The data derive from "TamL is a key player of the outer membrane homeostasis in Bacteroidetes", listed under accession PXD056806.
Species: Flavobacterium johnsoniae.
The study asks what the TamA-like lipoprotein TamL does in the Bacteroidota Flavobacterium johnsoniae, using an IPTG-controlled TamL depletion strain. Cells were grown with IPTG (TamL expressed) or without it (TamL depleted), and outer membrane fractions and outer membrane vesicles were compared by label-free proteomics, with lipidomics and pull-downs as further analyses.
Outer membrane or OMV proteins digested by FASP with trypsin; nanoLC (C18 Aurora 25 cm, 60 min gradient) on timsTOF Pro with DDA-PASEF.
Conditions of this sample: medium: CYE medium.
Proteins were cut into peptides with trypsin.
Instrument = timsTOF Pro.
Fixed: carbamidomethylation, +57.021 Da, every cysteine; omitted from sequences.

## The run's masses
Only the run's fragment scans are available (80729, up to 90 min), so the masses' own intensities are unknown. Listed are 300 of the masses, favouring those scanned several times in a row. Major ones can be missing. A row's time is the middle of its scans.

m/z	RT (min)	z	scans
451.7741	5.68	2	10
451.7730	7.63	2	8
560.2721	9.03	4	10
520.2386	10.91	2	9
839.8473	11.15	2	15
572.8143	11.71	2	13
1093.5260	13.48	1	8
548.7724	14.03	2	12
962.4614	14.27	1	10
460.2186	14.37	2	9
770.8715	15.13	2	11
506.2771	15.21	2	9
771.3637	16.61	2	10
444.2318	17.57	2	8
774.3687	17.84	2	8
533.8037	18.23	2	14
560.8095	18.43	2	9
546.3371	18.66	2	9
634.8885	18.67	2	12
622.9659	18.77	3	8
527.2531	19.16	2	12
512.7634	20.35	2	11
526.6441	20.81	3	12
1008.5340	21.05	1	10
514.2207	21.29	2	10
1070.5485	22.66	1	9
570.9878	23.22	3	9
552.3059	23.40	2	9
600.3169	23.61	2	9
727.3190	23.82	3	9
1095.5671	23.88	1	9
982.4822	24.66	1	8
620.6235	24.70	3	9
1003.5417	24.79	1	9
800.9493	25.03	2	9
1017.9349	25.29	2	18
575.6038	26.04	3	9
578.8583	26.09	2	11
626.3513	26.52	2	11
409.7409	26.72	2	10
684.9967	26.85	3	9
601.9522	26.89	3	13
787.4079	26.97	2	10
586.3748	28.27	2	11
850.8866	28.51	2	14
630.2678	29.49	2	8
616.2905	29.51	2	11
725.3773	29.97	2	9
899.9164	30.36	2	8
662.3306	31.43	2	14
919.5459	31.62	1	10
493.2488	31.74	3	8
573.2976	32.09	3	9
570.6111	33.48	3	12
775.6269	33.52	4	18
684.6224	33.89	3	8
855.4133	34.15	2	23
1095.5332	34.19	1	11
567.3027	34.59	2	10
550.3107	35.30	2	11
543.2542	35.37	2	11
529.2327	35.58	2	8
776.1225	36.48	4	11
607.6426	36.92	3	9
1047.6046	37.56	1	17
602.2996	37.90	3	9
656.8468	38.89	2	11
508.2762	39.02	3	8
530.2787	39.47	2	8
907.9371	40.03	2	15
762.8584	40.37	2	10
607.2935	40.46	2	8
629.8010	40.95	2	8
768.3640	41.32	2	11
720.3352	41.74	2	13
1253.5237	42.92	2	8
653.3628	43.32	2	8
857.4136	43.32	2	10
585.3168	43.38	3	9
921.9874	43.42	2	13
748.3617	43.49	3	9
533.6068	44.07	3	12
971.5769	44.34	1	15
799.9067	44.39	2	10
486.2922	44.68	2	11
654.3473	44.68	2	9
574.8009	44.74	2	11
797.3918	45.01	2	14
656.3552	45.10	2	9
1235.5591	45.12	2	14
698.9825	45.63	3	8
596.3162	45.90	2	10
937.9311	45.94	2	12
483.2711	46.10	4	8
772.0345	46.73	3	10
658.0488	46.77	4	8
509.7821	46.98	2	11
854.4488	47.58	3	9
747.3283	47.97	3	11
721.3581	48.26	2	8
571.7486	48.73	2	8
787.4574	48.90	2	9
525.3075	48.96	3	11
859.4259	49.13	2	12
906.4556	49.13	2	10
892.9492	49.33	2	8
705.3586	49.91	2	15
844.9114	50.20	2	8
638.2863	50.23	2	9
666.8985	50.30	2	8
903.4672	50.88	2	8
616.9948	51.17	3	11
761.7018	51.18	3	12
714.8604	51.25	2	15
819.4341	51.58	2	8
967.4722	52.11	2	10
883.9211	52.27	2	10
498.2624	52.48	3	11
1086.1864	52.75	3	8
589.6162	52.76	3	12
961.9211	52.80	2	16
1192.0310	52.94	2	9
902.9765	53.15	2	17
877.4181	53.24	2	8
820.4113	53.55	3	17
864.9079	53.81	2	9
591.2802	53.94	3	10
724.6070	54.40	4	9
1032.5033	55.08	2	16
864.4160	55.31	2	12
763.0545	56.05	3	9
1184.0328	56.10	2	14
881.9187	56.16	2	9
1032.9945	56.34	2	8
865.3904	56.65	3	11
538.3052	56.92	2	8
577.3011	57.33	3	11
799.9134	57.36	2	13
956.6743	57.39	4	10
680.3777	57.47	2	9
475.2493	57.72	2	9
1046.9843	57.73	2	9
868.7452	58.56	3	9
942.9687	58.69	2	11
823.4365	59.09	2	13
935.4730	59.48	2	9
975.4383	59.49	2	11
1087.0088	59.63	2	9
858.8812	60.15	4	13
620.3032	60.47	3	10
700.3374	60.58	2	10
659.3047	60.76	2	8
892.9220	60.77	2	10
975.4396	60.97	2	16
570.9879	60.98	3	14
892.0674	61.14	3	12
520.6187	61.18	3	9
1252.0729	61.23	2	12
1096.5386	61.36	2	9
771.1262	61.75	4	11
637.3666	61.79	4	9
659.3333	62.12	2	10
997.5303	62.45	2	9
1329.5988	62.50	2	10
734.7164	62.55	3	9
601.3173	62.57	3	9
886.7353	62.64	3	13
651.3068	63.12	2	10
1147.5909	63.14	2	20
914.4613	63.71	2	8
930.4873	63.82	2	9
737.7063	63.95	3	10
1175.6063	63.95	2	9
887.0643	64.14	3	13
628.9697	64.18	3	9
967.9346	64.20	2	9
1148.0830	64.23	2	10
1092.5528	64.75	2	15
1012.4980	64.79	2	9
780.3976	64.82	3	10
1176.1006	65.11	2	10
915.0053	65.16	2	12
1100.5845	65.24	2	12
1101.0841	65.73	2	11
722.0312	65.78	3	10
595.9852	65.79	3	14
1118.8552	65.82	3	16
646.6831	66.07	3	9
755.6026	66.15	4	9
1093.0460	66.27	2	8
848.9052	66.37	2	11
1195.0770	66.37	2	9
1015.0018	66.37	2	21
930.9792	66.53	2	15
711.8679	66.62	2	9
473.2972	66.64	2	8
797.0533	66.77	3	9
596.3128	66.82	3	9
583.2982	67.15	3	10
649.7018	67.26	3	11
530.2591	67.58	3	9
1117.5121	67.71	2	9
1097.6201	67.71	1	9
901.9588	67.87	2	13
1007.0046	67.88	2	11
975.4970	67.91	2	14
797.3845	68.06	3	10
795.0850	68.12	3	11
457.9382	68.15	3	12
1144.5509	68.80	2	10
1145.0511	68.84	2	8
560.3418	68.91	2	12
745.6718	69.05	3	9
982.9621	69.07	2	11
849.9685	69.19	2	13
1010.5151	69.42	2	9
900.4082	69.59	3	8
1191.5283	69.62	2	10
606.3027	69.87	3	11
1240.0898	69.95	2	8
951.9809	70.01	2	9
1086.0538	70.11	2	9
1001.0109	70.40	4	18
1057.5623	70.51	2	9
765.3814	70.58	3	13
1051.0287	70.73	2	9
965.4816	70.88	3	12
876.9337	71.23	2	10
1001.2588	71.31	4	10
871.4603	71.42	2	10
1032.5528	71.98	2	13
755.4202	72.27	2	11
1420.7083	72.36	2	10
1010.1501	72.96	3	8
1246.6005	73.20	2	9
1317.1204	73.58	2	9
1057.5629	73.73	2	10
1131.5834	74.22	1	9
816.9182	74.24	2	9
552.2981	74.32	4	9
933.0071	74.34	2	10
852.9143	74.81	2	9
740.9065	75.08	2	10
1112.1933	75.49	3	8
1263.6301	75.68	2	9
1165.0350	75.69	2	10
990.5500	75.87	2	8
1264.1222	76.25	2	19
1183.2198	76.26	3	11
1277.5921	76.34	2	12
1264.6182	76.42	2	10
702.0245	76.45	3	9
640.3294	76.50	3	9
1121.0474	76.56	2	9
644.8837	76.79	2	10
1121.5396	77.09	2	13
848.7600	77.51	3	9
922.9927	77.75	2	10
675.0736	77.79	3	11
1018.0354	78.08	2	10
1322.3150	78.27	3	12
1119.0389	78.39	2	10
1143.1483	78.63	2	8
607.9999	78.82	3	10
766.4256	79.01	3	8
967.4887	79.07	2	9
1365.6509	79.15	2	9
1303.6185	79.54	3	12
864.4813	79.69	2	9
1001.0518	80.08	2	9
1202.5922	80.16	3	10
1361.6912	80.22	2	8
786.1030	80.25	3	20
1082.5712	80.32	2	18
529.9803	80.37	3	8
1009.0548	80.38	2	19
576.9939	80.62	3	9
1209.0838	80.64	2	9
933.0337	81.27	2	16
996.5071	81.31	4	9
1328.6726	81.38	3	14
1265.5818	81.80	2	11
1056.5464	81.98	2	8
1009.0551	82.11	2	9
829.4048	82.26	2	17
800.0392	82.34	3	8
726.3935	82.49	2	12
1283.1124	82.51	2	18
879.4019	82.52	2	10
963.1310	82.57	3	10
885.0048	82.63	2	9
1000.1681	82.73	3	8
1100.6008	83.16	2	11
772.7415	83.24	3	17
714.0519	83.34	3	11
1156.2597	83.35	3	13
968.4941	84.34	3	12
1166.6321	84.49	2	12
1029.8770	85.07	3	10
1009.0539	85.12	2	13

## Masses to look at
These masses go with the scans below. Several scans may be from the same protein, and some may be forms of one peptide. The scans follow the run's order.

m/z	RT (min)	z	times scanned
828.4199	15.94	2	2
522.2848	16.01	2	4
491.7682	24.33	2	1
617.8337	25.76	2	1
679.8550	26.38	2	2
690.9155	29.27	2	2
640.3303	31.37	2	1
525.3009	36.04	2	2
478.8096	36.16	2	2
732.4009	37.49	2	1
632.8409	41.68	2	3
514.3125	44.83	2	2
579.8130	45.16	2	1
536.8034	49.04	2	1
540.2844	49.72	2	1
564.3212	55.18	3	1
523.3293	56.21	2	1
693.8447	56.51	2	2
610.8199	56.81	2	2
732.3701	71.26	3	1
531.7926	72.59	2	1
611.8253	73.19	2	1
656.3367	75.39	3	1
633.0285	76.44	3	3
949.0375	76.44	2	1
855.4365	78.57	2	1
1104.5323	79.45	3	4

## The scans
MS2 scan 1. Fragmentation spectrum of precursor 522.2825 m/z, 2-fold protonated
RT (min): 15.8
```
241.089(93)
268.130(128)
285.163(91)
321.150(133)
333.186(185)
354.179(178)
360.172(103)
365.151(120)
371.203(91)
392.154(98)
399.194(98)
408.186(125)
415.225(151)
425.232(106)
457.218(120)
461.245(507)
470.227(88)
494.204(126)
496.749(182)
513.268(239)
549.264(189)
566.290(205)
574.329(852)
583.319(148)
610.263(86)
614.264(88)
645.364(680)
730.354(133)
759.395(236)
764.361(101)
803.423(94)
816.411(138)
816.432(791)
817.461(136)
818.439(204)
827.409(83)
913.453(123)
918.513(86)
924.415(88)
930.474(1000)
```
Sequences that fit:
  INGNALQSAR: 0.99
Source protein: Acriflavin resistance protein (Fjoh_4285, A5FBY4)
Fragment ions:
```
241.089(93) "?"
268.130(128) "b(3)-NH3+"
285.163(91) "?"
321.150(133) "?"
333.186(185) "y(3)+"
354.179(178) "?"
360.172(103) "?"
365.151(120) "?"
371.203(91) "y(7)-H2O++"
392.154(98) "?"
399.194(98) "b(4)+"
408.186(125) "?"
415.225(151) "?"
425.232(106) "?"
457.218(120) "?"
461.245(507) "y(4)+"
470.227(88) "b(5)+"
494.204(126) "?"
496.749(182) "?"
513.268(239) "prec-H2O++"
549.264(189) "?"
566.290(205) "b(6)-NH3+"
574.329(852) "y(5)+"
583.319(148) "b(6)+"
610.263(86) "?"
614.264(88) "?"
645.364(680) "y(6)+"
730.354(133) "?"
759.395(236) "?"
764.361(101) "?"
803.423(94) "?"
816.411(138) "?"
816.432(791) "y(8)+"
817.461(136) "?"
818.439(204) "?"
827.409(83) "?"
913.453(123) "y(9)-NH3+"
918.513(86) "?"
924.415(88) "?"
930.474(1000) "y(9)+"
```

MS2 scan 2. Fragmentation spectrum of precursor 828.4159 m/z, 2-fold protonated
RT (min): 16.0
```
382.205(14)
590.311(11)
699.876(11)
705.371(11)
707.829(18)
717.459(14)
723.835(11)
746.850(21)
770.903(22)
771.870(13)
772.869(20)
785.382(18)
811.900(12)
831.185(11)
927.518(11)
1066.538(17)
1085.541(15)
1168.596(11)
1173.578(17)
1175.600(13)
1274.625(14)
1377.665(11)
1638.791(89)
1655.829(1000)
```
Sequences that fit:
  LPGNTPEKDNTLDNK: 0.90
Source protein: Molybdopterin dehydrogenase, FAD-binding (Fjoh_4201, A5FC65)
Fragment ions:
```
382.205(14) "b(4)+"
590.311(11) "y(5)+"
699.876(11) "?"
705.371(11) "?"
707.829(18) "?"
717.459(14) "?"
723.835(11) "?"
746.850(21) "b(14)-NH3++"
770.903(22) "?"
771.870(13) "y(14)++"
772.869(20) "?"
785.382(18) "?"
811.900(12) "?"
831.185(11) "?"
927.518(11) "?"
1066.538(17) "?"
1085.541(15) "?"
1168.596(11) "?"
1173.578(17) "y(10)+"
1175.600(13) "?"
1274.625(14) "y(11)+"
1377.665(11) "b(13)-H2O+"
1638.791(89) "?"
1655.829(1000) "?"
```

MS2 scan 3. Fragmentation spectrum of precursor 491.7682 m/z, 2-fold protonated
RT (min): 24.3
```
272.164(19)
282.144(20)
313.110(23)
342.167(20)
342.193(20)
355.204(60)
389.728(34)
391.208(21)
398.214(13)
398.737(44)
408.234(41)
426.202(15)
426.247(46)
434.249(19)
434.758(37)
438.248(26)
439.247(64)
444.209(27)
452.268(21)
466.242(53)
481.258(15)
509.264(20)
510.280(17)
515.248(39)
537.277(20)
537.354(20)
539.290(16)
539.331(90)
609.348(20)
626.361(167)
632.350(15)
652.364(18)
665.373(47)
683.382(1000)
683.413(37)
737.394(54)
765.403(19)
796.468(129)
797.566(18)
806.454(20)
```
Sequences that fit:
  DALGSIAHAK: 0.99
Source protein: Argininosuccinate lyase (argH, A0A1J7BQQ0)
Fragment ions:
```
272.164(19) "a(3)+"
282.144(20) "b(3)-H2O+"
313.110(23) "?"
342.167(20) "?"
342.193(20) "y(7)++"
355.204(60) "y(3)+"
389.728(34) "y(8)-H2O++"
391.208(21) "?"
398.214(13) "?"
398.737(44) "y(8)++"
408.234(41) "y(4)-H2O+"
426.202(15) "b(5)-H2O+"
426.247(46) "y(4)+"
434.249(19) "y(9)++"
434.758(37) "?"
438.248(26) "?"
439.247(64) "?"
444.209(27) "b(5)+"
452.268(21) "?"
466.242(53) "?"
481.258(15) "?"
509.264(20) "?"
510.280(17) "?"
515.248(39) "?"
537.277(20) "?"
537.354(20) "?"
539.290(16) "b(6)-H2O+"
539.331(90) "y(5)+"
609.348(20) "?"
626.361(167) "y(6)+"
632.350(15) "?"
652.364(18) "?"
665.373(47) "y(7)-H2O+"
683.382(1000) "y(7)+"
683.413(37) "?"
737.394(54) "?"
765.403(19) "?"
796.468(129) "y(8)+"
797.566(18) "?"
806.454(20) "?"
```

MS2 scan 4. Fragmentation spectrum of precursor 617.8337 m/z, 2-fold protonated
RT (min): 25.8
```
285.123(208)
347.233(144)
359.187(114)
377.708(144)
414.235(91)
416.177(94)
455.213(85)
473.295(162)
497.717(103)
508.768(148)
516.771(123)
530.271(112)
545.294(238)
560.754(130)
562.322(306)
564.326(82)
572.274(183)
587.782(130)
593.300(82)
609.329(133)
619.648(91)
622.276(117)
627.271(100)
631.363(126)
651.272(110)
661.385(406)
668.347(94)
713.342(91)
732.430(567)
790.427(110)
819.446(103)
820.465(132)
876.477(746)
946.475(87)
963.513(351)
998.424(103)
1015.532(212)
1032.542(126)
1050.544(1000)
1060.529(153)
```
Sequences that fit:
  ALSSGSAVTNISK: 0.99
Source protein: Molybdopterin dehydrogenase, FAD-binding (Fjoh_4201, A5FC65)
Fragment ions:
```
285.123(208) "?"
347.233(144) "y(3)+"
359.187(114) "b(4)+"
377.708(144) "?"
414.235(91) "?"
416.177(94) "?"
455.213(85) "?"
473.295(162) "?"
497.717(103) "?"
508.768(148) "?"
516.771(123) "y(11)-H2O++"
530.271(112) "?"
545.294(238) "y(5)-NH3+"
560.754(130) "?"
562.322(306) "y(5)+"
564.326(82) "?"
572.274(183) "?"
587.782(130) "?"
593.300(82) "?"
609.329(133) "prec-NH3++"
619.648(91) "?"
622.276(117) "?"
627.271(100) "?"
631.363(126) "?"
651.272(110) "?"
661.385(406) "y(6)+"
668.347(94) "?"
713.342(91) "?"
732.430(567) "y(7)+"
790.427(110) "?"
819.446(103) "y(8)+"
820.465(132) "?"
876.477(746) "y(9)+"
946.475(87) "y(10)-NH3+"
963.513(351) "y(10)+"
998.424(103) "?"
1015.532(212) "?"
1032.542(126) "y(11)-H2O+"
1050.544(1000) "y(11)+"
1060.529(153) "?"
```

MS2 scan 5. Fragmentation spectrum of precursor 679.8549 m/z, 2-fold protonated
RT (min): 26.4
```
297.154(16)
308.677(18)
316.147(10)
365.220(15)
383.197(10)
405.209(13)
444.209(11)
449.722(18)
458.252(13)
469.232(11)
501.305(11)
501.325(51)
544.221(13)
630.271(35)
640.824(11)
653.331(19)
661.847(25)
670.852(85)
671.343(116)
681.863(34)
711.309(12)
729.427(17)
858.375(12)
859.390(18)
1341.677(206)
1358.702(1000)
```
Sequences that fit: no peptide assigned

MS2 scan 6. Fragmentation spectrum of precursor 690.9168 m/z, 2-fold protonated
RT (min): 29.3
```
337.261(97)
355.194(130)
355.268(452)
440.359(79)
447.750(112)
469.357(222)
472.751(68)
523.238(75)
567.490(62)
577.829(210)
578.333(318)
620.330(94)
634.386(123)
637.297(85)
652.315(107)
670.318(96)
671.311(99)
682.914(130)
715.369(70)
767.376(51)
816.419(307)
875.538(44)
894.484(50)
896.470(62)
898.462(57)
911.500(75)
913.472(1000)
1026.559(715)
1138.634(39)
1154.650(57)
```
Sequences that fit:
  ILKIPTNQTQPK: 0.90
Source protein: Peptidoglycan-binding LysM (Fjoh_0246, A5FND2)
Fragment ions:
```
337.261(97) "b(3)-H2O+"
355.194(130) "y(3)-NH3+"
355.268(452) "b(3)+"
440.359(79) "?"
447.750(112) "?"
469.357(222) "?"
472.751(68) "?"
523.238(75) "?"
567.490(62) "?"
577.829(210) "y(10)++"
578.333(318) "?"
620.330(94) "?"
634.386(123) "?"
637.297(85) "?"
652.315(107) "?"
670.318(96) "int(PTNQTQ)"
671.311(99) "?"
682.914(130) "?"
715.369(70) "y(6)+"
767.376(51) "?"
816.419(307) "y(7)+"
875.538(44) "?"
894.484(50) "?"
896.470(62) "?"
898.462(57) "?"
911.500(75) "?"
913.472(1000) "y(8)+"
1026.559(715) "y(9)+"
1138.634(39) "?"
1154.650(57) "y(10)+"
```

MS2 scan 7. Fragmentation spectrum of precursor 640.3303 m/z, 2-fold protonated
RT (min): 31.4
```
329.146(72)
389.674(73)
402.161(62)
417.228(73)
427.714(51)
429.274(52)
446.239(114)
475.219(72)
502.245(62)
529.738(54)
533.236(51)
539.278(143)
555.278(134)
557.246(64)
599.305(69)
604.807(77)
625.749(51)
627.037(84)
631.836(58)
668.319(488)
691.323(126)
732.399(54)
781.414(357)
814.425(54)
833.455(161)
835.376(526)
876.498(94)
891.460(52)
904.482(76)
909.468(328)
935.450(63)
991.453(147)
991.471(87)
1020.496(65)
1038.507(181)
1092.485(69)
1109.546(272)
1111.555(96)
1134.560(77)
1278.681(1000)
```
Sequences that fit:
  AVAEQLEAGTYK: 0.99
Source protein: Argininosuccinate lyase (argH, A0A1J7BQQ0)
Fragment ions:
```
329.146(72) "int(AEQ)"
389.674(73) "?"
402.161(62) "?"
417.228(73) "?"
427.714(51) "?"
429.274(52) "?"
446.239(114) "y(8)-H2O++"
475.219(72) "?"
502.245(62) "?"
529.738(54) "?"
533.236(51) "?"
539.278(143) "y(5)+"
555.278(134) "y(10)++"
557.246(64) "?"
599.305(69) "?"
604.807(77) "y(11)++"
625.749(51) "?"
627.037(84) "?"
631.836(58) "?"
668.319(488) "y(6)+"
691.323(126) "?"
732.399(54) "?"
781.414(357) "y(7)+"
814.425(54) "?"
833.455(161) "?"
835.376(526) "?"
876.498(94) "?"
891.460(52) "y(8)-H2O+"
904.482(76) "?"
909.468(328) "y(8)+"
935.450(63) "?"
991.453(147) "?"
991.471(87) "?"
1020.496(65) "y(9)-H2O+"
1038.507(181) "y(9)+"
1092.485(69) "?"
1109.546(272) "y(10)+"
1111.555(96) "?"
1134.560(77) "?"
1278.681(1000) "?"
```

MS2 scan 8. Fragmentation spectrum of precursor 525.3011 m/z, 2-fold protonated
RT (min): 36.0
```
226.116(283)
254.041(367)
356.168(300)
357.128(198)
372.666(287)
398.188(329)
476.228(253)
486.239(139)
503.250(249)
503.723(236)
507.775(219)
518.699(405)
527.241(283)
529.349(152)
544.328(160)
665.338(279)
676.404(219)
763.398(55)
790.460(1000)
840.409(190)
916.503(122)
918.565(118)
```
Sequences that fit:
  MKNFQIIR: 0.99
Source protein: Molybdopterin dehydrogenase, FAD-binding (Fjoh_4201, A5FC65)
Fragment ions:
```
226.116(283) "?"
254.041(367) "?"
356.168(300) "b(3)-H2O+"
357.128(198) "?"
372.666(287) "?"
398.188(329) "?"
476.228(253) "?"
486.239(139) "?"
503.250(249) "b(4)-H2O+"
503.723(236) "?"
507.775(219) "?"
518.699(405) "?"
527.241(283) "?"
529.349(152) "y(4)+"
544.328(160) "?"
665.338(279) "?"
676.404(219) "y(5)+"
763.398(55) "?"
790.460(1000) "y(6)+"
840.409(190) "?"
916.503(122) "?"
918.565(118) "y(7)+"
```

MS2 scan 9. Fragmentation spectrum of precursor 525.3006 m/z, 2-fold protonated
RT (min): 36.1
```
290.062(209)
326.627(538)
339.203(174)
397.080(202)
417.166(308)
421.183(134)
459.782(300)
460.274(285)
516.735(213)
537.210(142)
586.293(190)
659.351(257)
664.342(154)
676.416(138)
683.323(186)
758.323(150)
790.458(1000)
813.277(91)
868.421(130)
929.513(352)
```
Sequences that fit:
  MKNFQIIR: 0.90
Source protein: Molybdopterin dehydrogenase, FAD-binding (Fjoh_4201, A5FC65)
Fragment ions:
```
290.062(209) "?"
326.627(538) "?"
339.203(174) "?"
397.080(202) "?"
417.166(308) "?"
421.183(134) "?"
459.782(300) "y(7)++"
460.274(285) "?"
516.735(213) "?"
537.210(142) "?"
586.293(190) "?"
659.351(257) "?"
664.342(154) "?"
676.416(138) "y(5)+"
683.323(186) "?"
758.323(150) "?"
790.458(1000) "y(6)+"
813.277(91) "?"
868.421(130) "?"
929.513(352) "?"
```

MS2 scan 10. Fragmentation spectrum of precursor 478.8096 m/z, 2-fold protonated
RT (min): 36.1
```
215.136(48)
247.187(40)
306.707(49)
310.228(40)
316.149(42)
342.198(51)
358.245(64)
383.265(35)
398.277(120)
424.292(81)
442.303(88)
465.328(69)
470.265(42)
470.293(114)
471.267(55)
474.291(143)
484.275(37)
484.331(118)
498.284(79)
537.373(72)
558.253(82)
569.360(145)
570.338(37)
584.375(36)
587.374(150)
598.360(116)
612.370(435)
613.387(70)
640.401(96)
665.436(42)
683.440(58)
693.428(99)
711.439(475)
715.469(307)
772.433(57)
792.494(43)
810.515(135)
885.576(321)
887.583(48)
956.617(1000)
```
Sequences that fit:
  AGIKLEVVK: 0.99
Source protein: Large ribosomal subunit protein uL10 (rplJ, A5FIJ1)
Fragment ions:
```
215.136(48) "?"
247.187(40) "?"
306.707(49) "?"
310.228(40) "?"
316.149(42) "?"
342.198(51) "?"
358.245(64) "?"
383.265(35) "?"
398.277(120) "?"
424.292(81) "?"
442.303(88) "?"
465.328(69) "?"
470.265(42) "?"
470.293(114) "prec-NH3++"
471.267(55) "?"
474.291(143) "y(4)+"
484.275(37) "?"
484.331(118) "?"
498.284(79) "?"
537.373(72) "?"
558.253(82) "?"
569.360(145) "y(5)-H2O+"
570.338(37) "?"
584.375(36) "a(6)+"
587.374(150) "y(5)+"
598.360(116) "?"
612.370(435) "b(6)+"
613.387(70) "?"
640.401(96) "?"
665.436(42) "?"
683.440(58) "a(7)+"
693.428(99) "b(7)-H2O+"
711.439(475) "b(7)+"
715.469(307) "y(6)+"
772.433(57) "?"
792.494(43) "b(8)-H2O+"
810.515(135) "?"
885.576(321) "y(8)+"
887.583(48) "?"
956.617(1000) "prec+"
```

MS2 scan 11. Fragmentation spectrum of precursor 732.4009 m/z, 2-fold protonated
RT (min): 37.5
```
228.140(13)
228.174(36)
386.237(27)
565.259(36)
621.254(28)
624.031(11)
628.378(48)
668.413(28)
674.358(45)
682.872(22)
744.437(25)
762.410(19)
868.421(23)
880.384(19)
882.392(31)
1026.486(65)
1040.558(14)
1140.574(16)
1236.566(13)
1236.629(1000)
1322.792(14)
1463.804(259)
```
Sequences that fit:
  VKPISAFEADMKK: 0.90
Source protein: Basic amino acid/polyamine antiporter, APA family (SAMN05444388_11360, A0A1M5U9L9)
Fragment ions:
```
228.140(13) "?"
228.174(36) "b(2)+"
386.237(27) "?"
565.259(36) "?"
621.254(28) "?"
624.031(11) "?"
628.378(48) "?"
668.413(28) "?"
674.358(45) "y(12)-NH3++"
682.872(22) "y(12)++"
744.437(25) "?"
762.410(19) "?"
868.421(23) "y(7)+"
880.384(19) "?"
882.392(31) "?"
1026.486(65) "y(9)+"
1040.558(14) "b(10)-H2O+"
1140.574(16) "?"
1236.566(13) "?"
1236.629(1000) "y(11)+"
1322.792(14) "?"
1463.804(259) "?"
```

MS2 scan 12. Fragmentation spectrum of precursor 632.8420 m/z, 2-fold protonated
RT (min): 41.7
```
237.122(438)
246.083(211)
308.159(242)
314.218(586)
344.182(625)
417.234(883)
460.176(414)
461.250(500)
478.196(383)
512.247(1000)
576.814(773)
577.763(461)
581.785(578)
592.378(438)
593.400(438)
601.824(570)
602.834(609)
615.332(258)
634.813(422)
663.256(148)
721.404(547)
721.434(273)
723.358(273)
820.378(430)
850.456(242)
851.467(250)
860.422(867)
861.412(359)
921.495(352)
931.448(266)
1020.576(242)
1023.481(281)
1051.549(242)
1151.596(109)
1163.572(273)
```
Sequences that fit:
  LTEAEEFLKGK: 0.99
Source protein: Molybdopterin dehydrogenase, FAD-binding (Fjoh_4201, A5FC65)
Fragment ions:
```
237.122(438) "?"
246.083(211) "?"
308.159(242) "?"
314.218(586) "y(3)-H2O+"
344.182(625) "b(3)+"
417.234(883) "?"
460.176(414) "?"
461.250(500) "y(8)++"
478.196(383) "?"
512.247(1000) "?"
576.814(773) "?"
577.763(461) "?"
581.785(578) "?"
592.378(438) "y(5)+"
593.400(438) "?"
601.824(570) "?"
602.834(609) "?"
615.332(258) "?"
634.813(422) "?"
663.256(148) "?"
721.404(547) "?"
721.434(273) "y(6)+"
723.358(273) "?"
820.378(430) "b(7)+"
850.456(242) "y(7)+"
851.467(250) "?"
860.422(867) "?"
861.412(359) "?"
921.495(352) "y(8)+"
931.448(266) "?"
1020.576(242) "?"
1023.481(281) "?"
1051.549(242) "?"
1151.596(109) "y(10)+"
1163.572(273) "?"
```

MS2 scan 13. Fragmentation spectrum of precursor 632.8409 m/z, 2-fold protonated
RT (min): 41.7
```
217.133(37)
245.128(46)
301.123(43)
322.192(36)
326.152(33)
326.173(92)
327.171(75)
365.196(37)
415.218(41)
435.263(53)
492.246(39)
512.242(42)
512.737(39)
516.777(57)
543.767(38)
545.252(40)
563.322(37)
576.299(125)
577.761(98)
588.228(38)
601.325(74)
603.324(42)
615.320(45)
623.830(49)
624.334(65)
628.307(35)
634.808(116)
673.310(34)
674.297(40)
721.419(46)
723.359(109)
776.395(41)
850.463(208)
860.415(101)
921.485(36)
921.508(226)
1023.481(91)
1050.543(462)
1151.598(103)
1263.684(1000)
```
The same precursor as scan 12 and at about the same time. Shared peaks include scan 12's y(6)+, y(7)+, y(8)+ and y(10)+.
Sequences that fit:
  LTEAEEFLKGK: 0.99
Source protein: Molybdopterin dehydrogenase, FAD-binding (Fjoh_4201, A5FC65)
Fragment ions:
```
217.133(37) "?"
245.128(46) "?"
301.123(43) "?"
322.192(36) "?"
326.152(33) "?"
326.173(92) "b(3)-H2O+"
327.171(75) "?"
365.196(37) "?"
415.218(41) "b(4)+"
435.263(53) "?"
492.246(39) "?"
512.242(42) "?"
512.737(39) "?"
516.777(57) "y(9)-H2O++"
543.767(38) "?"
545.252(40) "?"
563.322(37) "?"
576.299(125) "y(10)++"
577.761(98) "?"
588.228(38) "?"
601.325(74) "?"
603.324(42) "?"
615.320(45) "?"
623.830(49) "prec-H2O++"
624.334(65) "prec-NH3++"
628.307(35) "?"
634.808(116) "?"
673.310(34) "b(6)+"
674.297(40) "?"
721.419(46) "y(6)+"
723.359(109) "?"
776.395(41) "?"
850.463(208) "y(7)+"
860.415(101) "?"
921.485(36) "?"
921.508(226) "y(8)+"
1023.481(91) "?"
1050.543(462) "y(9)+"
1151.598(103) "y(10)+"
1263.684(1000) "?"
```

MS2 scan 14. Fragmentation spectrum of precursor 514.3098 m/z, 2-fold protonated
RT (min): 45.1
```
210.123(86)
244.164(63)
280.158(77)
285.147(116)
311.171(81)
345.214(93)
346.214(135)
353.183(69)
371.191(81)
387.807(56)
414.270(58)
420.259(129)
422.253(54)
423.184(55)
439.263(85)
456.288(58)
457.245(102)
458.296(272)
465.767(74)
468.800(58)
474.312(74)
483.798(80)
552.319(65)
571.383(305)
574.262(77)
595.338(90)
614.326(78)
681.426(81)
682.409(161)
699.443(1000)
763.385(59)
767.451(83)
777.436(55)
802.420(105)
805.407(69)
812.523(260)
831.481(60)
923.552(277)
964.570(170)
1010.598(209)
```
Sequences that fit:
  NTIQIITPK: 0.99
Source protein: Peptidoglycan-binding LysM (Fjoh_0246, A5FND2)
Fragment ions:
```
210.123(86) "?"
244.164(63) "y(2)+"
280.158(77) "?"
285.147(116) "?"
311.171(81) "b(3)-H2O+"
345.214(93) "y(3)+"
346.214(135) "?"
353.183(69) "?"
371.191(81) "?"
387.807(56) "?"
414.270(58) "?"
420.259(129) "?"
422.253(54) "?"
423.184(55) "?"
439.263(85) "?"
456.288(58) "?"
457.245(102) "b(4)+"
458.296(272) "y(4)+"
465.767(74) "?"
468.800(58) "?"
474.312(74) "?"
483.798(80) "?"
552.319(65) "b(5)-H2O+"
571.383(305) "y(5)+"
574.262(77) "?"
595.338(90) "?"
614.326(78) "?"
681.426(81) "y(6)-H2O+"
682.409(161) "y(6)-NH3+"
699.443(1000) "y(6)+"
763.385(59) "?"
767.451(83) "?"
777.436(55) "?"
802.420(105) "?"
805.407(69) "?"
812.523(260) "y(7)+"
831.481(60) "?"
923.552(277) "?"
964.570(170) "?"
1010.598(209) "?"
```

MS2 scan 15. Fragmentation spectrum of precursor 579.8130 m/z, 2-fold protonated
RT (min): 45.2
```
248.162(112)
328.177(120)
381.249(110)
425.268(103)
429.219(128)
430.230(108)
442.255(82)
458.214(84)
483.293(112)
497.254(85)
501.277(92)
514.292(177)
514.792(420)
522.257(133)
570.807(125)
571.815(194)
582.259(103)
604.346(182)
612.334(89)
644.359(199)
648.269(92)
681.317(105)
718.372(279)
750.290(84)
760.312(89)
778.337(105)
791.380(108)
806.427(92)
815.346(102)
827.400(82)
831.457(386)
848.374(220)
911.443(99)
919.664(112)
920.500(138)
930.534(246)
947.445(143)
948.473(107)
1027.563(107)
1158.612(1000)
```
Sequences that fit:
  MPVLNGVEATK: 0.99
Source protein: Two component transcriptional regulator, LuxR family (Fjoh_0036, A5FNZ8)
Fragment ions:
```
248.162(112) "y(2)+"
328.177(120) "?"
381.249(110) "?"
425.268(103) "?"
429.219(128) "?"
430.230(108) "y(4)-H2O+"
442.255(82) "?"
458.214(84) "?"
483.293(112) "?"
497.254(85) "?"
501.277(92) "?"
514.292(177) "y(10)++"
514.792(420) "?"
522.257(133) "?"
570.807(125) "prec-H2O++"
571.815(194) "?"
582.259(103) "?"
604.346(182) "?"
612.334(89) "?"
644.359(199) "?"
648.269(92) "?"
681.317(105) "?"
718.372(279) "y(7)+"
750.290(84) "?"
760.312(89) "?"
778.337(105) "?"
791.380(108) "?"
806.427(92) "?"
815.346(102) "?"
827.400(82) "?"
831.457(386) "y(8)+"
848.374(220) "?"
911.443(99) "?"
919.664(112) "?"
920.500(138) "?"
930.534(246) "y(9)+"
947.445(143) "?"
948.473(107) "?"
1027.563(107) "y(10)+"
1158.612(1000) "prec+"
```

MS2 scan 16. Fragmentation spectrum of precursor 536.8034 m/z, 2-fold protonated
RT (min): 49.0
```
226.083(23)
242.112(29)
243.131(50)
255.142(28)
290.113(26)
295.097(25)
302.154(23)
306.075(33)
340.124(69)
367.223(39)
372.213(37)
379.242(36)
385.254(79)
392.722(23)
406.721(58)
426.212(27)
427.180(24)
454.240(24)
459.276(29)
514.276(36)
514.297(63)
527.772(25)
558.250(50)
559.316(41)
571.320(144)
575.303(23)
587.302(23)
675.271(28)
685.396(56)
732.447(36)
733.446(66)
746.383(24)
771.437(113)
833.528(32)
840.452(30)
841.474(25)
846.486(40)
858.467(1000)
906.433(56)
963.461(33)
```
Sequences that fit:
  TISSLGELPR: 0.99
Source protein: Acriflavin resistance protein (Fjoh_4285, A5FBY4)
Fragment ions:
```
226.083(23) "?"
242.112(29) "?"
243.131(50) "?"
255.142(28) "y(2)-NH3+"
290.113(26) "?"
295.097(25) "?"
302.154(23) "?"
306.075(33) "?"
340.124(69) "?"
367.223(39) "?"
372.213(37) "?"
379.242(36) "?"
385.254(79) "y(3)+"
392.722(23) "?"
406.721(58) "?"
426.212(27) "?"
427.180(24) "?"
454.240(24) "?"
459.276(29) "?"
514.276(36) "?"
514.297(63) "y(4)+"
527.772(25) "?"
558.250(50) "?"
559.316(41) "?"
571.320(144) "y(5)+"
575.303(23) "?"
587.302(23) "?"
675.271(28) "?"
685.396(56) "?"
732.447(36) "?"
733.446(66) "?"
746.383(24) "?"
771.437(113) "y(7)+"
833.528(32) "?"
840.452(30) "y(8)-H2O+"
841.474(25) "?"
846.486(40) "?"
858.467(1000) "y(8)+"
906.433(56) "?"
963.461(33) "?"
```

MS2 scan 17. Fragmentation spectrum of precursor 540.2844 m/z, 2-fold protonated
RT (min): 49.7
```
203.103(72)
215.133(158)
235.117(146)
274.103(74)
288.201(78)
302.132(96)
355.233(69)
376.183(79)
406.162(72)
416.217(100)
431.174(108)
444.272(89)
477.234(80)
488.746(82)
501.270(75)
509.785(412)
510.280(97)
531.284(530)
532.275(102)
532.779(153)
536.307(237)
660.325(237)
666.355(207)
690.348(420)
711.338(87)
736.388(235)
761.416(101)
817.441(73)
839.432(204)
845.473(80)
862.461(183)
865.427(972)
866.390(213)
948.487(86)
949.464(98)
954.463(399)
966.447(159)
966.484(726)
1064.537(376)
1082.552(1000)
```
Relative to scan 13, the neutral mass is about 185.11 Da lighter. Moved by the same mass: scan 13's y(6)+ to 536.31 (y(4)+ here), y(8)+ to 736.39 (y(6)+ here), y(9)+ to 865.43 (y(7)+ here), y(10)+ to 966.48 (y(8)+ here).
Sequences that fit:
  LTEAEEFLK: 0.99
Source protein: Molybdopterin dehydrogenase, FAD-binding (Fjoh_4201, A5FC65)
Fragment ions:
```
203.103(72) "?"
215.133(158) "?"
235.117(146) "?"
274.103(74) "?"
288.201(78) "?"
302.132(96) "int(TEA)"
355.233(69) "?"
376.183(79) "?"
406.162(72) "int(EEF)"
416.217(100) "?"
431.174(108) "int(TEAE)"
444.272(89) "?"
477.234(80) "?"
488.746(82) "?"
501.270(75) "?"
509.785(412) "?"
510.280(97) "?"
531.284(530) "prec-H2O++"
532.275(102) "?"
532.779(153) "?"
536.307(237) "y(4)+"
660.325(237) "?"
666.355(207) "?"
690.348(420) "?"
711.338(87) "?"
736.388(235) "y(6)+"
761.416(101) "?"
817.441(73) "?"
839.432(204) "?"
845.473(80) "?"
862.461(183) "?"
865.427(972) "y(7)+"
866.390(213) "?"
948.487(86) "?"
949.464(98) "y(8)-NH3+"
954.463(399) "?"
966.447(159) "?"
966.484(726) "y(8)+"
1064.537(376) "?"
1082.552(1000) "?"
```

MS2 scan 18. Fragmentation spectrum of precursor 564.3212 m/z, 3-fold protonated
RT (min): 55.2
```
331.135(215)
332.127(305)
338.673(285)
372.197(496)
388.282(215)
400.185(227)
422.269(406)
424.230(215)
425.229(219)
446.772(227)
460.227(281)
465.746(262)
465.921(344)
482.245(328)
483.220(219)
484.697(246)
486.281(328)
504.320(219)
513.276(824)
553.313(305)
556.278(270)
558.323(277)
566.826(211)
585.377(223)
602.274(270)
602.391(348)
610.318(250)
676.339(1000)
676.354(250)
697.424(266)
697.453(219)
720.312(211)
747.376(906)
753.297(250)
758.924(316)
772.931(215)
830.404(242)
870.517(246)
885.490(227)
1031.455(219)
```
Sequences that fit:
  RNELYATQIVDKLK: 0.90
Source protein: Acriflavin resistance protein (Fjoh_4285, A5FBY4)
Fragment ions:
```
331.135(215) "?"
332.127(305) "?"
338.673(285) "b(5)++"
372.197(496) "a(3)+"
388.282(215) "?"
400.185(227) "?"
422.269(406) "y(7)++"
424.230(215) "?"
425.229(219) "?"
446.772(227) "?"
460.227(281) "?"
465.746(262) "?"
465.921(344) "?"
482.245(328) "?"
483.220(219) "?"
484.697(246) "?"
486.281(328) "?"
504.320(219) "?"
513.276(824) "b(4)+"
553.313(305) "?"
556.278(270) "?"
558.323(277) "?"
566.826(211) "?"
585.377(223) "?"
602.274(270) "?"
602.391(348) "y(5)+"
610.318(250) "?"
676.339(1000) "b(5)+"
676.354(250) "?"
697.424(266) "?"
697.453(219) "y(6)-H2O+"
720.312(211) "?"
747.376(906) "b(6)+"
753.297(250) "?"
758.924(316) "y(13)-H2O++"
772.931(215) "b(13)++"
830.404(242) "b(7)-H2O+"
870.517(246) "?"
885.490(227) "?"
1031.455(219) "?"
```

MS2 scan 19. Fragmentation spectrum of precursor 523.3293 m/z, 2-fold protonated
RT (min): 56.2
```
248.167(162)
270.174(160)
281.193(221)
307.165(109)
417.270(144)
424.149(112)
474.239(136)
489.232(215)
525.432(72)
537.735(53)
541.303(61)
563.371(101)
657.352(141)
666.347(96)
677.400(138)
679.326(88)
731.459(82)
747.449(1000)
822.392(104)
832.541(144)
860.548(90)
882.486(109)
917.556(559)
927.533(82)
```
Sequences that fit:
  KGIAFLLQR: 0.75
  something unlisted: 0.25
Source protein: Two component transcriptional regulator, LuxR family (Fjoh_0036, A5FNZ8), if the peptide is right
Fragment ions:
```
248.167(162) "?"
270.174(160) "?"
281.193(221) "b(3)-H2O+"
307.165(109) "?"
417.270(144) "?"
424.149(112) "?"
474.239(136) "?"
489.232(215) "?"
525.432(72) "?"
537.735(53) "?"
541.303(61) "?"
563.371(101) "?"
657.352(141) "?"
666.347(96) "?"
677.400(138) "?"
679.326(88) "?"
731.459(82) "?"
747.449(1000) "y(6)+"
822.392(104) "?"
832.541(144) "?"
860.548(90) "y(7)+"
882.486(109) "?"
917.556(559) "y(8)+"
927.533(82) "?"
```

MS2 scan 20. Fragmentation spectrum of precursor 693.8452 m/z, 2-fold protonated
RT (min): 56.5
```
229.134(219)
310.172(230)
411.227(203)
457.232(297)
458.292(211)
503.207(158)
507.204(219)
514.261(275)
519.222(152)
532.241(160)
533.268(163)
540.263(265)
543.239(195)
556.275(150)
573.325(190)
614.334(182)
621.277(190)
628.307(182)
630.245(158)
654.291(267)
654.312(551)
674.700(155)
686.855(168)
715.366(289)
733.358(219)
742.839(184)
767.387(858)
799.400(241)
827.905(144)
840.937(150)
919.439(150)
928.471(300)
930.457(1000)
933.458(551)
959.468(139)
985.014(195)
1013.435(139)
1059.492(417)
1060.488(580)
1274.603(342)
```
Sequences that fit:
  LDVEYLNETYK: 0.99
Source protein: Hemolysin, contains CBS domains (SAMN05444388_101528, A0A1M5GR11)
Fragment ions:
```
229.134(219) "?"
310.172(230) "y(2)+"
411.227(203) "y(3)+"
457.232(297) "b(4)+"
458.292(211) "?"
503.207(158) "?"
507.204(219) "int(DVEY)"
514.261(275) "?"
519.222(152) "?"
532.241(160) "?"
533.268(163) "?"
540.263(265) "y(4)+"
543.239(195) "?"
556.275(150) "?"
573.325(190) "?"
614.334(182) "?"
621.277(190) "?"
628.307(182) "y(10)-H2O++"
630.245(158) "?"
654.291(267) "?"
654.312(551) "y(5)+"
674.700(155) "?"
686.855(168) "?"
715.366(289) "b(6)-H2O+"
733.358(219) "?"
742.839(184) "?"
767.387(858) "y(6)+"
799.400(241) "?"
827.905(144) "?"
840.937(150) "?"
919.439(150) "?"
928.471(300) "?"
930.457(1000) "y(7)+"
933.458(551) "?"
959.468(139) "?"
985.014(195) "?"
1013.435(139) "?"
1059.492(417) "y(8)+"
1060.488(580) "b(9)-NH3+"
1274.603(342) "?"
```

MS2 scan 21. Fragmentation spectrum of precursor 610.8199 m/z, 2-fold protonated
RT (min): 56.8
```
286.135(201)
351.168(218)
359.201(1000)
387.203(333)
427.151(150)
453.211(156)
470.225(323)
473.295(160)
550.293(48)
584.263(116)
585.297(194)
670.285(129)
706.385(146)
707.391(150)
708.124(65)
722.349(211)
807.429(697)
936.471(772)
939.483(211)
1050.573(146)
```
Sequences that fit:
  GNLETSFLSPR: 0.90
Source protein: Two component transcriptional regulator, LuxR family (Fjoh_0036, A5FNZ8)
Fragment ions:
```
286.135(201) "?"
351.168(218) "?"
359.201(1000) "y(3)+"
387.203(333) "?"
427.151(150) "?"
453.211(156) "?"
470.225(323) "?"
473.295(160) "?"
550.293(48) "?"
584.263(116) "b(6)-H2O+"
585.297(194) "?"
670.285(129) "?"
706.385(146) "y(6)+"
707.391(150) "?"
708.124(65) "?"
722.349(211) "?"
807.429(697) "y(7)+"
936.471(772) "y(8)+"
939.483(211) "?"
1050.573(146) "?"
```

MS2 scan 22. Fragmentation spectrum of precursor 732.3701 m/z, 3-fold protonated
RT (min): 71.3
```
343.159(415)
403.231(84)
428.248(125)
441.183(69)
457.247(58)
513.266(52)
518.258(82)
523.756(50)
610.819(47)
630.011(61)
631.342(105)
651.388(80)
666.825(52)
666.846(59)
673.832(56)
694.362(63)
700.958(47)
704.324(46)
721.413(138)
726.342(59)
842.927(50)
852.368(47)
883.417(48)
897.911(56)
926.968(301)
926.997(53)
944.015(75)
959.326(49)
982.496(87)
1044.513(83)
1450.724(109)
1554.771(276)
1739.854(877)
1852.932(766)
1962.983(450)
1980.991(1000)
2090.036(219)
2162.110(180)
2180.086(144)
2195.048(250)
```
Sequences that fit:
  DVQIGQPIHYPAMNIDIDR: 0.99
Source protein: Acriflavin resistance protein (Fjoh_4285, A5FBY4)
Fragment ions:
```
343.159(415) "b(3)+"
403.231(84) "y(3)+"
428.248(125) "?"
441.183(69) "?"
457.247(58) "?"
513.266(52) "b(5)+"
518.258(82) "y(4)+"
523.756(50) "?"
610.819(47) "?"
630.011(61) "?"
631.342(105) "y(5)+"
651.388(80) "?"
666.825(52) "?"
666.846(59) "?"
673.832(56) "?"
694.362(63) "?"
700.958(47) "?"
704.324(46) "?"
721.413(138) "?"
726.342(59) "?"
842.927(50) "?"
852.368(47) "?"
883.417(48) "?"
897.911(56) "?"
926.968(301) "y(16)++"
926.997(53) "?"
944.015(75) "?"
959.326(49) "?"
982.496(87) "y(17)-NH3++"
1044.513(83) "y(9)+"
1450.724(109) "b(13)+"
1554.771(276) "y(13)+"
1739.854(877) "y(15)+"
1852.932(766) "y(16)+"
1962.983(450) "y(17)-H2O+"
1980.991(1000) "y(17)+"
2090.036(219) "?"
2162.110(180) "?"
2180.086(144) "?"
2195.048(250) "?"
```

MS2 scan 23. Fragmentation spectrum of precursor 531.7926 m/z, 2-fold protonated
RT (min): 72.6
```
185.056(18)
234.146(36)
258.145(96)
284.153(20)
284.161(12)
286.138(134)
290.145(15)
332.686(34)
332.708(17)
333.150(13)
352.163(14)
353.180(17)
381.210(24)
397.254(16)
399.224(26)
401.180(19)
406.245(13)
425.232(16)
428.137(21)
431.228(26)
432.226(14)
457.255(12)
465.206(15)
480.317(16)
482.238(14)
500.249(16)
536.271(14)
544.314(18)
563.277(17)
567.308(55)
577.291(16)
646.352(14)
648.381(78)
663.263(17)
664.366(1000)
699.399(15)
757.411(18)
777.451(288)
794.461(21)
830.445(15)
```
Sequences that fit:
  DGLIPSVFSK: 0.99
Source protein: Basic amino acid/polyamine antiporter, APA family (SAMN05444388_11360, A0A1M5U9L9)
Fragment ions:
```
185.056(18) "?"
234.146(36) "y(2)+"
258.145(96) "a(3)+"
284.153(20) "?"
284.161(12) "y(5)++"
286.138(134) "b(3)+"
290.145(15) "?"
332.686(34) "y(6)++"
332.708(17) "?"
333.150(13) "?"
352.163(14) "?"
353.180(17) "?"
381.210(24) "y(3)+"
397.254(16) "?"
399.224(26) "b(4)+"
401.180(19) "?"
406.245(13) "?"
425.232(16) "?"
428.137(21) "?"
431.228(26) "int(PSVF)"
432.226(14) "?"
457.255(12) "?"
465.206(15) "?"
480.317(16) "?"
482.238(14) "?"
500.249(16) "?"
536.271(14) "?"
544.314(18) "?"
563.277(17) "?"
567.308(55) "y(5)+"
577.291(16) "?"
646.352(14) "y(6)-H2O+"
648.381(78) "?"
663.263(17) "?"
664.366(1000) "y(6)+"
699.399(15) "?"
757.411(18) "?"
777.451(288) "y(7)+"
794.461(21) "?"
830.445(15) "?"
```

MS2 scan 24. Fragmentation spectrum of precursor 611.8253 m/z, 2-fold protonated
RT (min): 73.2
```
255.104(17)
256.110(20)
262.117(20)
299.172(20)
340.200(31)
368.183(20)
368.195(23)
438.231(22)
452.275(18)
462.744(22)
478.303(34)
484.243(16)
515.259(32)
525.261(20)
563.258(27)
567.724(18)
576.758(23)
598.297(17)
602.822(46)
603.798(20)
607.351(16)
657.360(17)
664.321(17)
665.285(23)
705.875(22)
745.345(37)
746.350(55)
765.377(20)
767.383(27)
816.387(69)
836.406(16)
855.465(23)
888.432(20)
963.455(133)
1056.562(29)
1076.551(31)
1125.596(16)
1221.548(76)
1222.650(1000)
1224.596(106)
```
Sequences that fit:
  QGS(-h2o)LFTEAFLK: 0.75
  QGSLFT(-h2o)EAFLK: 0.10
  something unlisted: 0.15
Source protein: Peptidoglycan-binding LysM (Fjoh_0246, A5FND2)
Fragment ions (top candidate):
```
255.104(17) "b(3)+"
256.110(20) "?"
262.117(20) "?"
299.172(20) "?"
340.200(31) "a(4)+"
368.183(20) "?"
368.195(23) "b(4)+"
438.231(22) "?"
452.275(18) "?"
462.744(22) "?"
478.303(34) "y(4)+"
484.243(16) "?"
515.259(32) "b(5)+"
525.261(20) "?"
563.258(27) "?"
567.724(18) "?"
576.758(23) "?"
598.297(17) "b(6)-H2O+"
602.822(46) "prec-H2O++"
603.798(20) "?"
607.351(16) "y(5)+"
657.360(17) "?"
664.321(17) "?"
665.285(23) "?"
705.875(22) "?"
745.345(37) "b(7)+"
746.350(55) "?"
765.377(20) "?"
767.383(27) "?"
816.387(69) "b(8)+"
836.406(16) "?"
855.465(23) "y(7)+"
888.432(20) "?"
963.455(133) "b(9)+"
1056.562(29) "?"
1076.551(31) "b(10)+"
1125.596(16) "?"
1221.548(76) "?"
1222.650(1000) "prec+"
1224.596(106) "?"
```

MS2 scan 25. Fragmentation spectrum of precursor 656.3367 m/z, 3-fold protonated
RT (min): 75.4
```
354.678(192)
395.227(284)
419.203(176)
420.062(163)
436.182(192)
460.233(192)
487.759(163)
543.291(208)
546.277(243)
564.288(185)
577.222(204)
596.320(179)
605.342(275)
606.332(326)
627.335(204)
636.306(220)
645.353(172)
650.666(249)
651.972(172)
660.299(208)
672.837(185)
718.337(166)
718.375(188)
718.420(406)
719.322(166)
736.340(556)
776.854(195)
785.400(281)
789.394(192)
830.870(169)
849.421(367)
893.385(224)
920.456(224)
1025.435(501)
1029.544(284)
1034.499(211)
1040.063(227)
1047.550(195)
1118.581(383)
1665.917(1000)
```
Sequences that fit:
  EKEAMFIAGGTNLVDLMK: 0.90
Source protein: Molybdopterin dehydrogenase, FAD-binding (Fjoh_4201, A5FC65)
Fragment ions:
```
354.678(192) "?"
395.227(284) "?"
419.203(176) "?"
420.062(163) "?"
436.182(192) "?"
460.233(192) "?"
487.759(163) "?"
543.291(208) "?"
546.277(243) "?"
564.288(185) "?"
577.222(204) "?"
596.320(179) "?"
605.342(275) "y(5)+"
606.332(326) "?"
627.335(204) "?"
636.306(220) "?"
645.353(172) "?"
650.666(249) "prec-NH3+++"
651.972(172) "?"
660.299(208) "?"
672.837(185) "b(13)-H2O++"
718.337(166) "?"
718.375(188) "?"
718.420(406) "y(6)+"
719.322(166) "?"
736.340(556) "b(6)+"
776.854(195) "?"
785.400(281) "?"
789.394(192) "?"
830.870(169) "?"
849.421(367) "b(7)+"
893.385(224) "?"
920.456(224) "b(8)+"
1025.435(501) "?"
1029.544(284) "y(10)-H2O+"
1034.499(211) "b(10)+"
1040.063(227) "?"
1047.550(195) "y(10)+"
1118.581(383) "y(11)+"
1665.917(1000) "?"
```

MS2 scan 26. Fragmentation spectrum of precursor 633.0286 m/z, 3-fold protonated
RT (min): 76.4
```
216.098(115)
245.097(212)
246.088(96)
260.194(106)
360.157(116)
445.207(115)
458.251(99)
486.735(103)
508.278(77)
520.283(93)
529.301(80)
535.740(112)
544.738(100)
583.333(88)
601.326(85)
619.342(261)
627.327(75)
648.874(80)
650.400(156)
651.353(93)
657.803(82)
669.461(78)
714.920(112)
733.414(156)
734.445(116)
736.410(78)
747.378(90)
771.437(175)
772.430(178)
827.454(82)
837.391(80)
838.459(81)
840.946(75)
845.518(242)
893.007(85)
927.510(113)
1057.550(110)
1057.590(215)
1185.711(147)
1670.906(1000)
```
Sequences that fit:
  LLENEIKPDIIIMDLK: 0.99
Source protein: Two component transcriptional regulator, LuxR family (Fjoh_0036, A5FNZ8)
Fragment ions:
```
216.098(115) "?"
245.097(212) "?"
246.088(96) "?"
260.194(106) "y(2)+"
360.157(116) "int(IMD)"
445.207(115) "?"
458.251(99) "?"
486.735(103) "?"
508.278(77) "?"
520.283(93) "?"
529.301(80) "y(9)++"
535.740(112) "?"
544.738(100) "?"
583.333(88) "b(10)++"
601.326(85) "y(5)-H2O+"
619.342(261) "y(5)+"
627.327(75) "?"
648.874(80) "?"
650.400(156) "?"
651.353(93) "?"
657.803(82) "?"
669.461(78) "?"
714.920(112) "?"
733.414(156) "?"
734.445(116) "?"
736.410(78) "?"
747.378(90) "?"
771.437(175) "y(13)++"
772.430(178) "?"
827.454(82) "y(14)-NH3++"
837.391(80) "?"
838.459(81) "?"
840.946(75) "?"
845.518(242) "y(7)+"
893.007(85) "?"
927.510(113) "?"
1057.550(110) "?"
1057.590(215) "y(9)+"
1185.711(147) "y(10)+"
1670.906(1000) "y(14)+"
```

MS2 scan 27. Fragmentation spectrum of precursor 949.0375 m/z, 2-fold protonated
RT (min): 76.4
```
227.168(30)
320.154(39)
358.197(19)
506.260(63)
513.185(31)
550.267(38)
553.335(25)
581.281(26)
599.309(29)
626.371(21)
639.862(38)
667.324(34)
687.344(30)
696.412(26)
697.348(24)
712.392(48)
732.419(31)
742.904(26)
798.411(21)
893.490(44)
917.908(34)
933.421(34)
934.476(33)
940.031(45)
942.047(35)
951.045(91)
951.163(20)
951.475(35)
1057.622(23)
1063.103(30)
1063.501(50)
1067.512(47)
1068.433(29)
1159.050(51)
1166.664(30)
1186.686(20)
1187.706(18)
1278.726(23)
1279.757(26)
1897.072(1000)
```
Sequences that fit:
  LLENEIKPDIIIMDLK: 0.90
Source protein: Two component transcriptional regulator, LuxR family (Fjoh_0036, A5FNZ8)
Fragment ions:
```
227.168(30) "?"
320.154(39) "?"
358.197(19) "y(3)-NH3+"
506.260(63) "y(4)+"
513.185(31) "?"
550.267(38) "?"
553.335(25) "?"
581.281(26) "?"
599.309(29) "b(5)+"
626.371(21) "?"
639.862(38) "b(11)++"
667.324(34) "?"
687.344(30) "?"
696.412(26) "b(12)++"
697.348(24) "?"
712.392(48) "b(6)+"
732.419(31) "y(6)+"
742.904(26) "?"
798.411(21) "?"
893.490(44) "?"
917.908(34) "?"
933.421(34) "?"
934.476(33) "?"
940.031(45) "prec-H2O++"
942.047(35) "?"
951.045(91) "?"
951.163(20) "?"
951.475(35) "?"
1057.622(23) "?"
1063.103(30) "?"
1063.501(50) "?"
1067.512(47) "?"
1068.433(29) "?"
1159.050(51) "?"
1166.664(30) "?"
1186.686(20) "?"
1187.706(18) "?"
1278.726(23) "b(11)+"
1279.757(26) "?"
1897.072(1000) "prec+"
```

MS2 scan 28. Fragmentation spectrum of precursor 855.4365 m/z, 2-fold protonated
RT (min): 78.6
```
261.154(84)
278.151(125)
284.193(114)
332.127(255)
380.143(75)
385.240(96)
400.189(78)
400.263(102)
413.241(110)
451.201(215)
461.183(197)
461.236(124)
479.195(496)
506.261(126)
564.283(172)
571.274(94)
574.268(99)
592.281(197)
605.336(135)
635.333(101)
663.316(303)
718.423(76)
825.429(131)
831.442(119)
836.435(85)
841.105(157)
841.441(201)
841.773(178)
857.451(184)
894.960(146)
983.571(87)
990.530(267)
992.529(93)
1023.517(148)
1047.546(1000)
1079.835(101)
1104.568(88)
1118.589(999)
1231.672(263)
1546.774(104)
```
Compared with scan 25, the neutral mass is about 257.13 Da lighter. The peaks in common include scan 25's y(5)+, y(6)+, y(10)+ and y(11)+. Moved by the same mass: that scan's b(7)+ to 592.28 (b(5)+ here), b(8)+ to 663.32 (b(6)+ here).
Sequences that fit:
  EAMFIAGGTNLVDLMK: 0.99
Source protein: Molybdopterin dehydrogenase, FAD-binding (Fjoh_4201, A5FC65)
Fragment ions:
```
261.154(84) "?"
278.151(125) "y(2)+"
284.193(114) "?"
332.127(255) "b(3)+"
380.143(75) "?"
385.240(96) "?"
400.189(78) "?"
400.263(102) "?"
413.241(110) "?"
451.201(215) "a(4)+"
461.183(197) "b(4)-H2O+"
461.236(124) "?"
479.195(496) "b(4)+"
506.261(126) "y(4)+"
564.283(172) "a(5)+"
571.274(94) "?"
574.268(99) "b(5)-H2O+"
592.281(197) "b(5)+"
605.336(135) "y(5)+"
635.333(101) "?"
663.316(303) "b(6)+"
718.423(76) "y(6)+"
825.429(131) "?"
831.442(119) "?"
836.435(85) "?"
841.105(157) "?"
841.441(201) "?"
841.773(178) "?"
857.451(184) "?"
894.960(146) "?"
983.571(87) "?"
990.530(267) "y(9)+"
992.529(93) "?"
1023.517(148) "?"
1047.546(1000) "y(10)+"
1079.835(101) "?"
1104.568(88) "?"
1118.589(999) "y(11)+"
1231.672(263) "y(12)+"
1546.774(104) "?"
```

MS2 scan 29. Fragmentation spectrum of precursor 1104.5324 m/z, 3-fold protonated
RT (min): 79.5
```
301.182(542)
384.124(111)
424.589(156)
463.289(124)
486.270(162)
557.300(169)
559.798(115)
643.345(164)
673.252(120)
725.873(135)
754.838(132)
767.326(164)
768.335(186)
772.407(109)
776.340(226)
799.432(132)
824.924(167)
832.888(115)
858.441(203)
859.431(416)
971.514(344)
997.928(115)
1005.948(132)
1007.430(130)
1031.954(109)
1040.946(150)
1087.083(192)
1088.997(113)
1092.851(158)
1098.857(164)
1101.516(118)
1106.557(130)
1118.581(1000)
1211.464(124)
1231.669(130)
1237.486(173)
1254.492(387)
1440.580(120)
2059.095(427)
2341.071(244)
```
Sequences that fit:
  AMEASSNDYGDLPTVLSGNSAIFISDVANAPGK: 0.85
  something unlisted: 0.15
Source protein: Large ribosomal subunit protein uL10 (rplJ, A5FIJ1)
Fragment ions:
```
301.182(542) "y(3)+"
384.124(111) "?"
424.589(156) "?"
463.289(124) "?"
486.270(162) "y(5)+"
557.300(169) "y(6)+"
559.798(115) "y(11)++"
643.345(164) "y(13)-NH3++"
673.252(120) "b(7)-H2O+"
725.873(135) "?"
754.838(132) "?"
767.326(164) "?"
768.335(186) "?"
772.407(109) "?"
776.340(226) "?"
799.432(132) "?"
824.924(167) "?"
832.888(115) "?"
858.441(203) "y(9)+"
859.431(416) "?"
971.514(344) "y(10)+"
997.928(115) "?"
1005.948(132) "?"
1007.430(130) "?"
1031.954(109) "?"
1040.946(150) "?"
1087.083(192) "?"
1088.997(113) "?"
1092.851(158) "?"
1098.857(164) "prec-NH3+++"
1101.516(118) "?"
1106.557(130) "?"
1118.581(1000) "y(11)+"
1211.464(124) "?"
1231.669(130) "y(12)+"
1237.486(173) "b(12)-NH3+"
1254.492(387) "b(12)+"
1440.580(120) "?"
2059.095(427) "?"
2341.071(244) "b(23)+"
```

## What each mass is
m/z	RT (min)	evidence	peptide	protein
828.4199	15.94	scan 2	LPGNTPEKDNTLDNK	Molybdopterin dehydrogenase, FAD-binding (A5FC65)
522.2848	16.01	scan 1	INGNALQSAR	Acriflavin resistance protein (A5FBY4)
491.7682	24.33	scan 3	DALGSIAHAK	argH
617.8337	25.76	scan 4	ALSSGSAVTNISK	Molybdopterin dehydrogenase, FAD-binding (A5FC65)
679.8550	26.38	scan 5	no label	-
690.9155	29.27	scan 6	ILKIPTNQTQPK	Peptidoglycan-binding LysM (A5FND2)
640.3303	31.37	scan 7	AVAEQLEAGTYK	argH
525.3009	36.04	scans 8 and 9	MKNFQIIR	Molybdopterin dehydrogenase, FAD-binding (A5FC65)
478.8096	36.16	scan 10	AGIKLEVVK	rplJ
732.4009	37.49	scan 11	VKPISAFEADMKK	Basic amino acid/polyamine antiporter, APA family (A0A1M5U9L9)
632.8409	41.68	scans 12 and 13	LTEAEEFLKGK	Molybdopterin dehydrogenase, FAD-binding (A5FC65)
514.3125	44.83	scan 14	NTIQIITPK	Peptidoglycan-binding LysM (A5FND2)
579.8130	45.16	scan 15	MPVLNGVEATK	Two component transcriptional regulator, LuxR family (A5FNZ8)
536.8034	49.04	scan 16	TISSLGELPR	Acriflavin resistance protein (A5FBY4)
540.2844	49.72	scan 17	LTEAEEFLK	Molybdopterin dehydrogenase, FAD-binding (A5FC65)
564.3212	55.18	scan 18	RNELYATQIVDKLK	Acriflavin resistance protein (A5FBY4)
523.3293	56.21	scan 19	KGIAFLLQR (uncertain)	Two component transcriptional regulator, LuxR family (A5FNZ8), if the peptide is right
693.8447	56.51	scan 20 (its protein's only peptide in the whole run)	LDVEYLNETYK	Hemolysin, contains CBS domains (A0A1M5GR11) (rests on one peptide)
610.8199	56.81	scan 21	GNLETSFLSPR	Two component transcriptional regulator, LuxR family (A5FNZ8)
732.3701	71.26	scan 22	DVQIGQPIHYPAMNIDIDR	Acriflavin resistance protein (A5FBY4)
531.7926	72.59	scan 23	DGLIPSVFSK	Basic amino acid/polyamine antiporter, APA family (A0A1M5U9L9)
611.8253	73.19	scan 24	QGS(-h2o)LFTEAFLK (site uncertain)	Peptidoglycan-binding LysM (A5FND2)
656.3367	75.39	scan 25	EKEAMFIAGGTNLVDLMK	Molybdopterin dehydrogenase, FAD-binding (A5FC65)
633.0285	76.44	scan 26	LLENEIKPDIIIMDLK	Two component transcriptional regulator, LuxR family (A5FNZ8)
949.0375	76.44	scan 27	LLENEIKPDIIIMDLK	Two component transcriptional regulator, LuxR family (A5FNZ8)
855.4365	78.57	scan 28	EAMFIAGGTNLVDLMK	Molybdopterin dehydrogenase, FAD-binding (A5FC65)
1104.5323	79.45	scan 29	AMEASSNDYGDLPTVLSGNSAIFISDVANAPGK	rplJ

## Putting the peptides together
- Scans 1, 16, 18 and 22: 4 peptides of Acriflavin resistance protein (Fjoh_4285, A5FBY4). These scans cover residues 724-737, 744-762, 879-888 and 990-999 of its 1095 residues.
- Scans 2, 4, 8, 9, 12, 13, 17, 25 and 28: 7 peptides of Molybdopterin dehydrogenase, FAD-binding (Fjoh_4201, A5FC65). These scans cover residues 1-39, 194-208 and 271-281 of its 326 residues.
- Scans 3 and 7: 2 peptides of Argininosuccinate lyase (argH, A0A1J7BQQ0). These scans cover residues 33-42 and 386-397 of its 426 residues.
- Scans 6, 14 and 24: 3 peptides of Peptidoglycan-binding LysM (Fjoh_0246, A5FND2). These scans cover residues 171-179, 243-254 and 454-464 of its 473 residues.
- Scans 10 and 29: 2 peptides of Large ribosomal subunit protein uL10 (rplJ, A5FIJ1). These scans cover residues 46-54 and 61-93 of its 167 residues.
- Scans 11 and 23: 2 peptides of Basic amino acid/polyamine antiporter, APA family (SAMN05444388_11360, A0A1M5U9L9). These scans cover residues 6-18 and 357-366 of its 489 residues.
- Scans 15, 21, 26 and 27: 3 peptides of Two component transcriptional regulator, LuxR family (Fjoh_0036, A5FNZ8). These scans cover residues 46-72 and 150-160 of its 221 residues. Scan 19 may belong here too.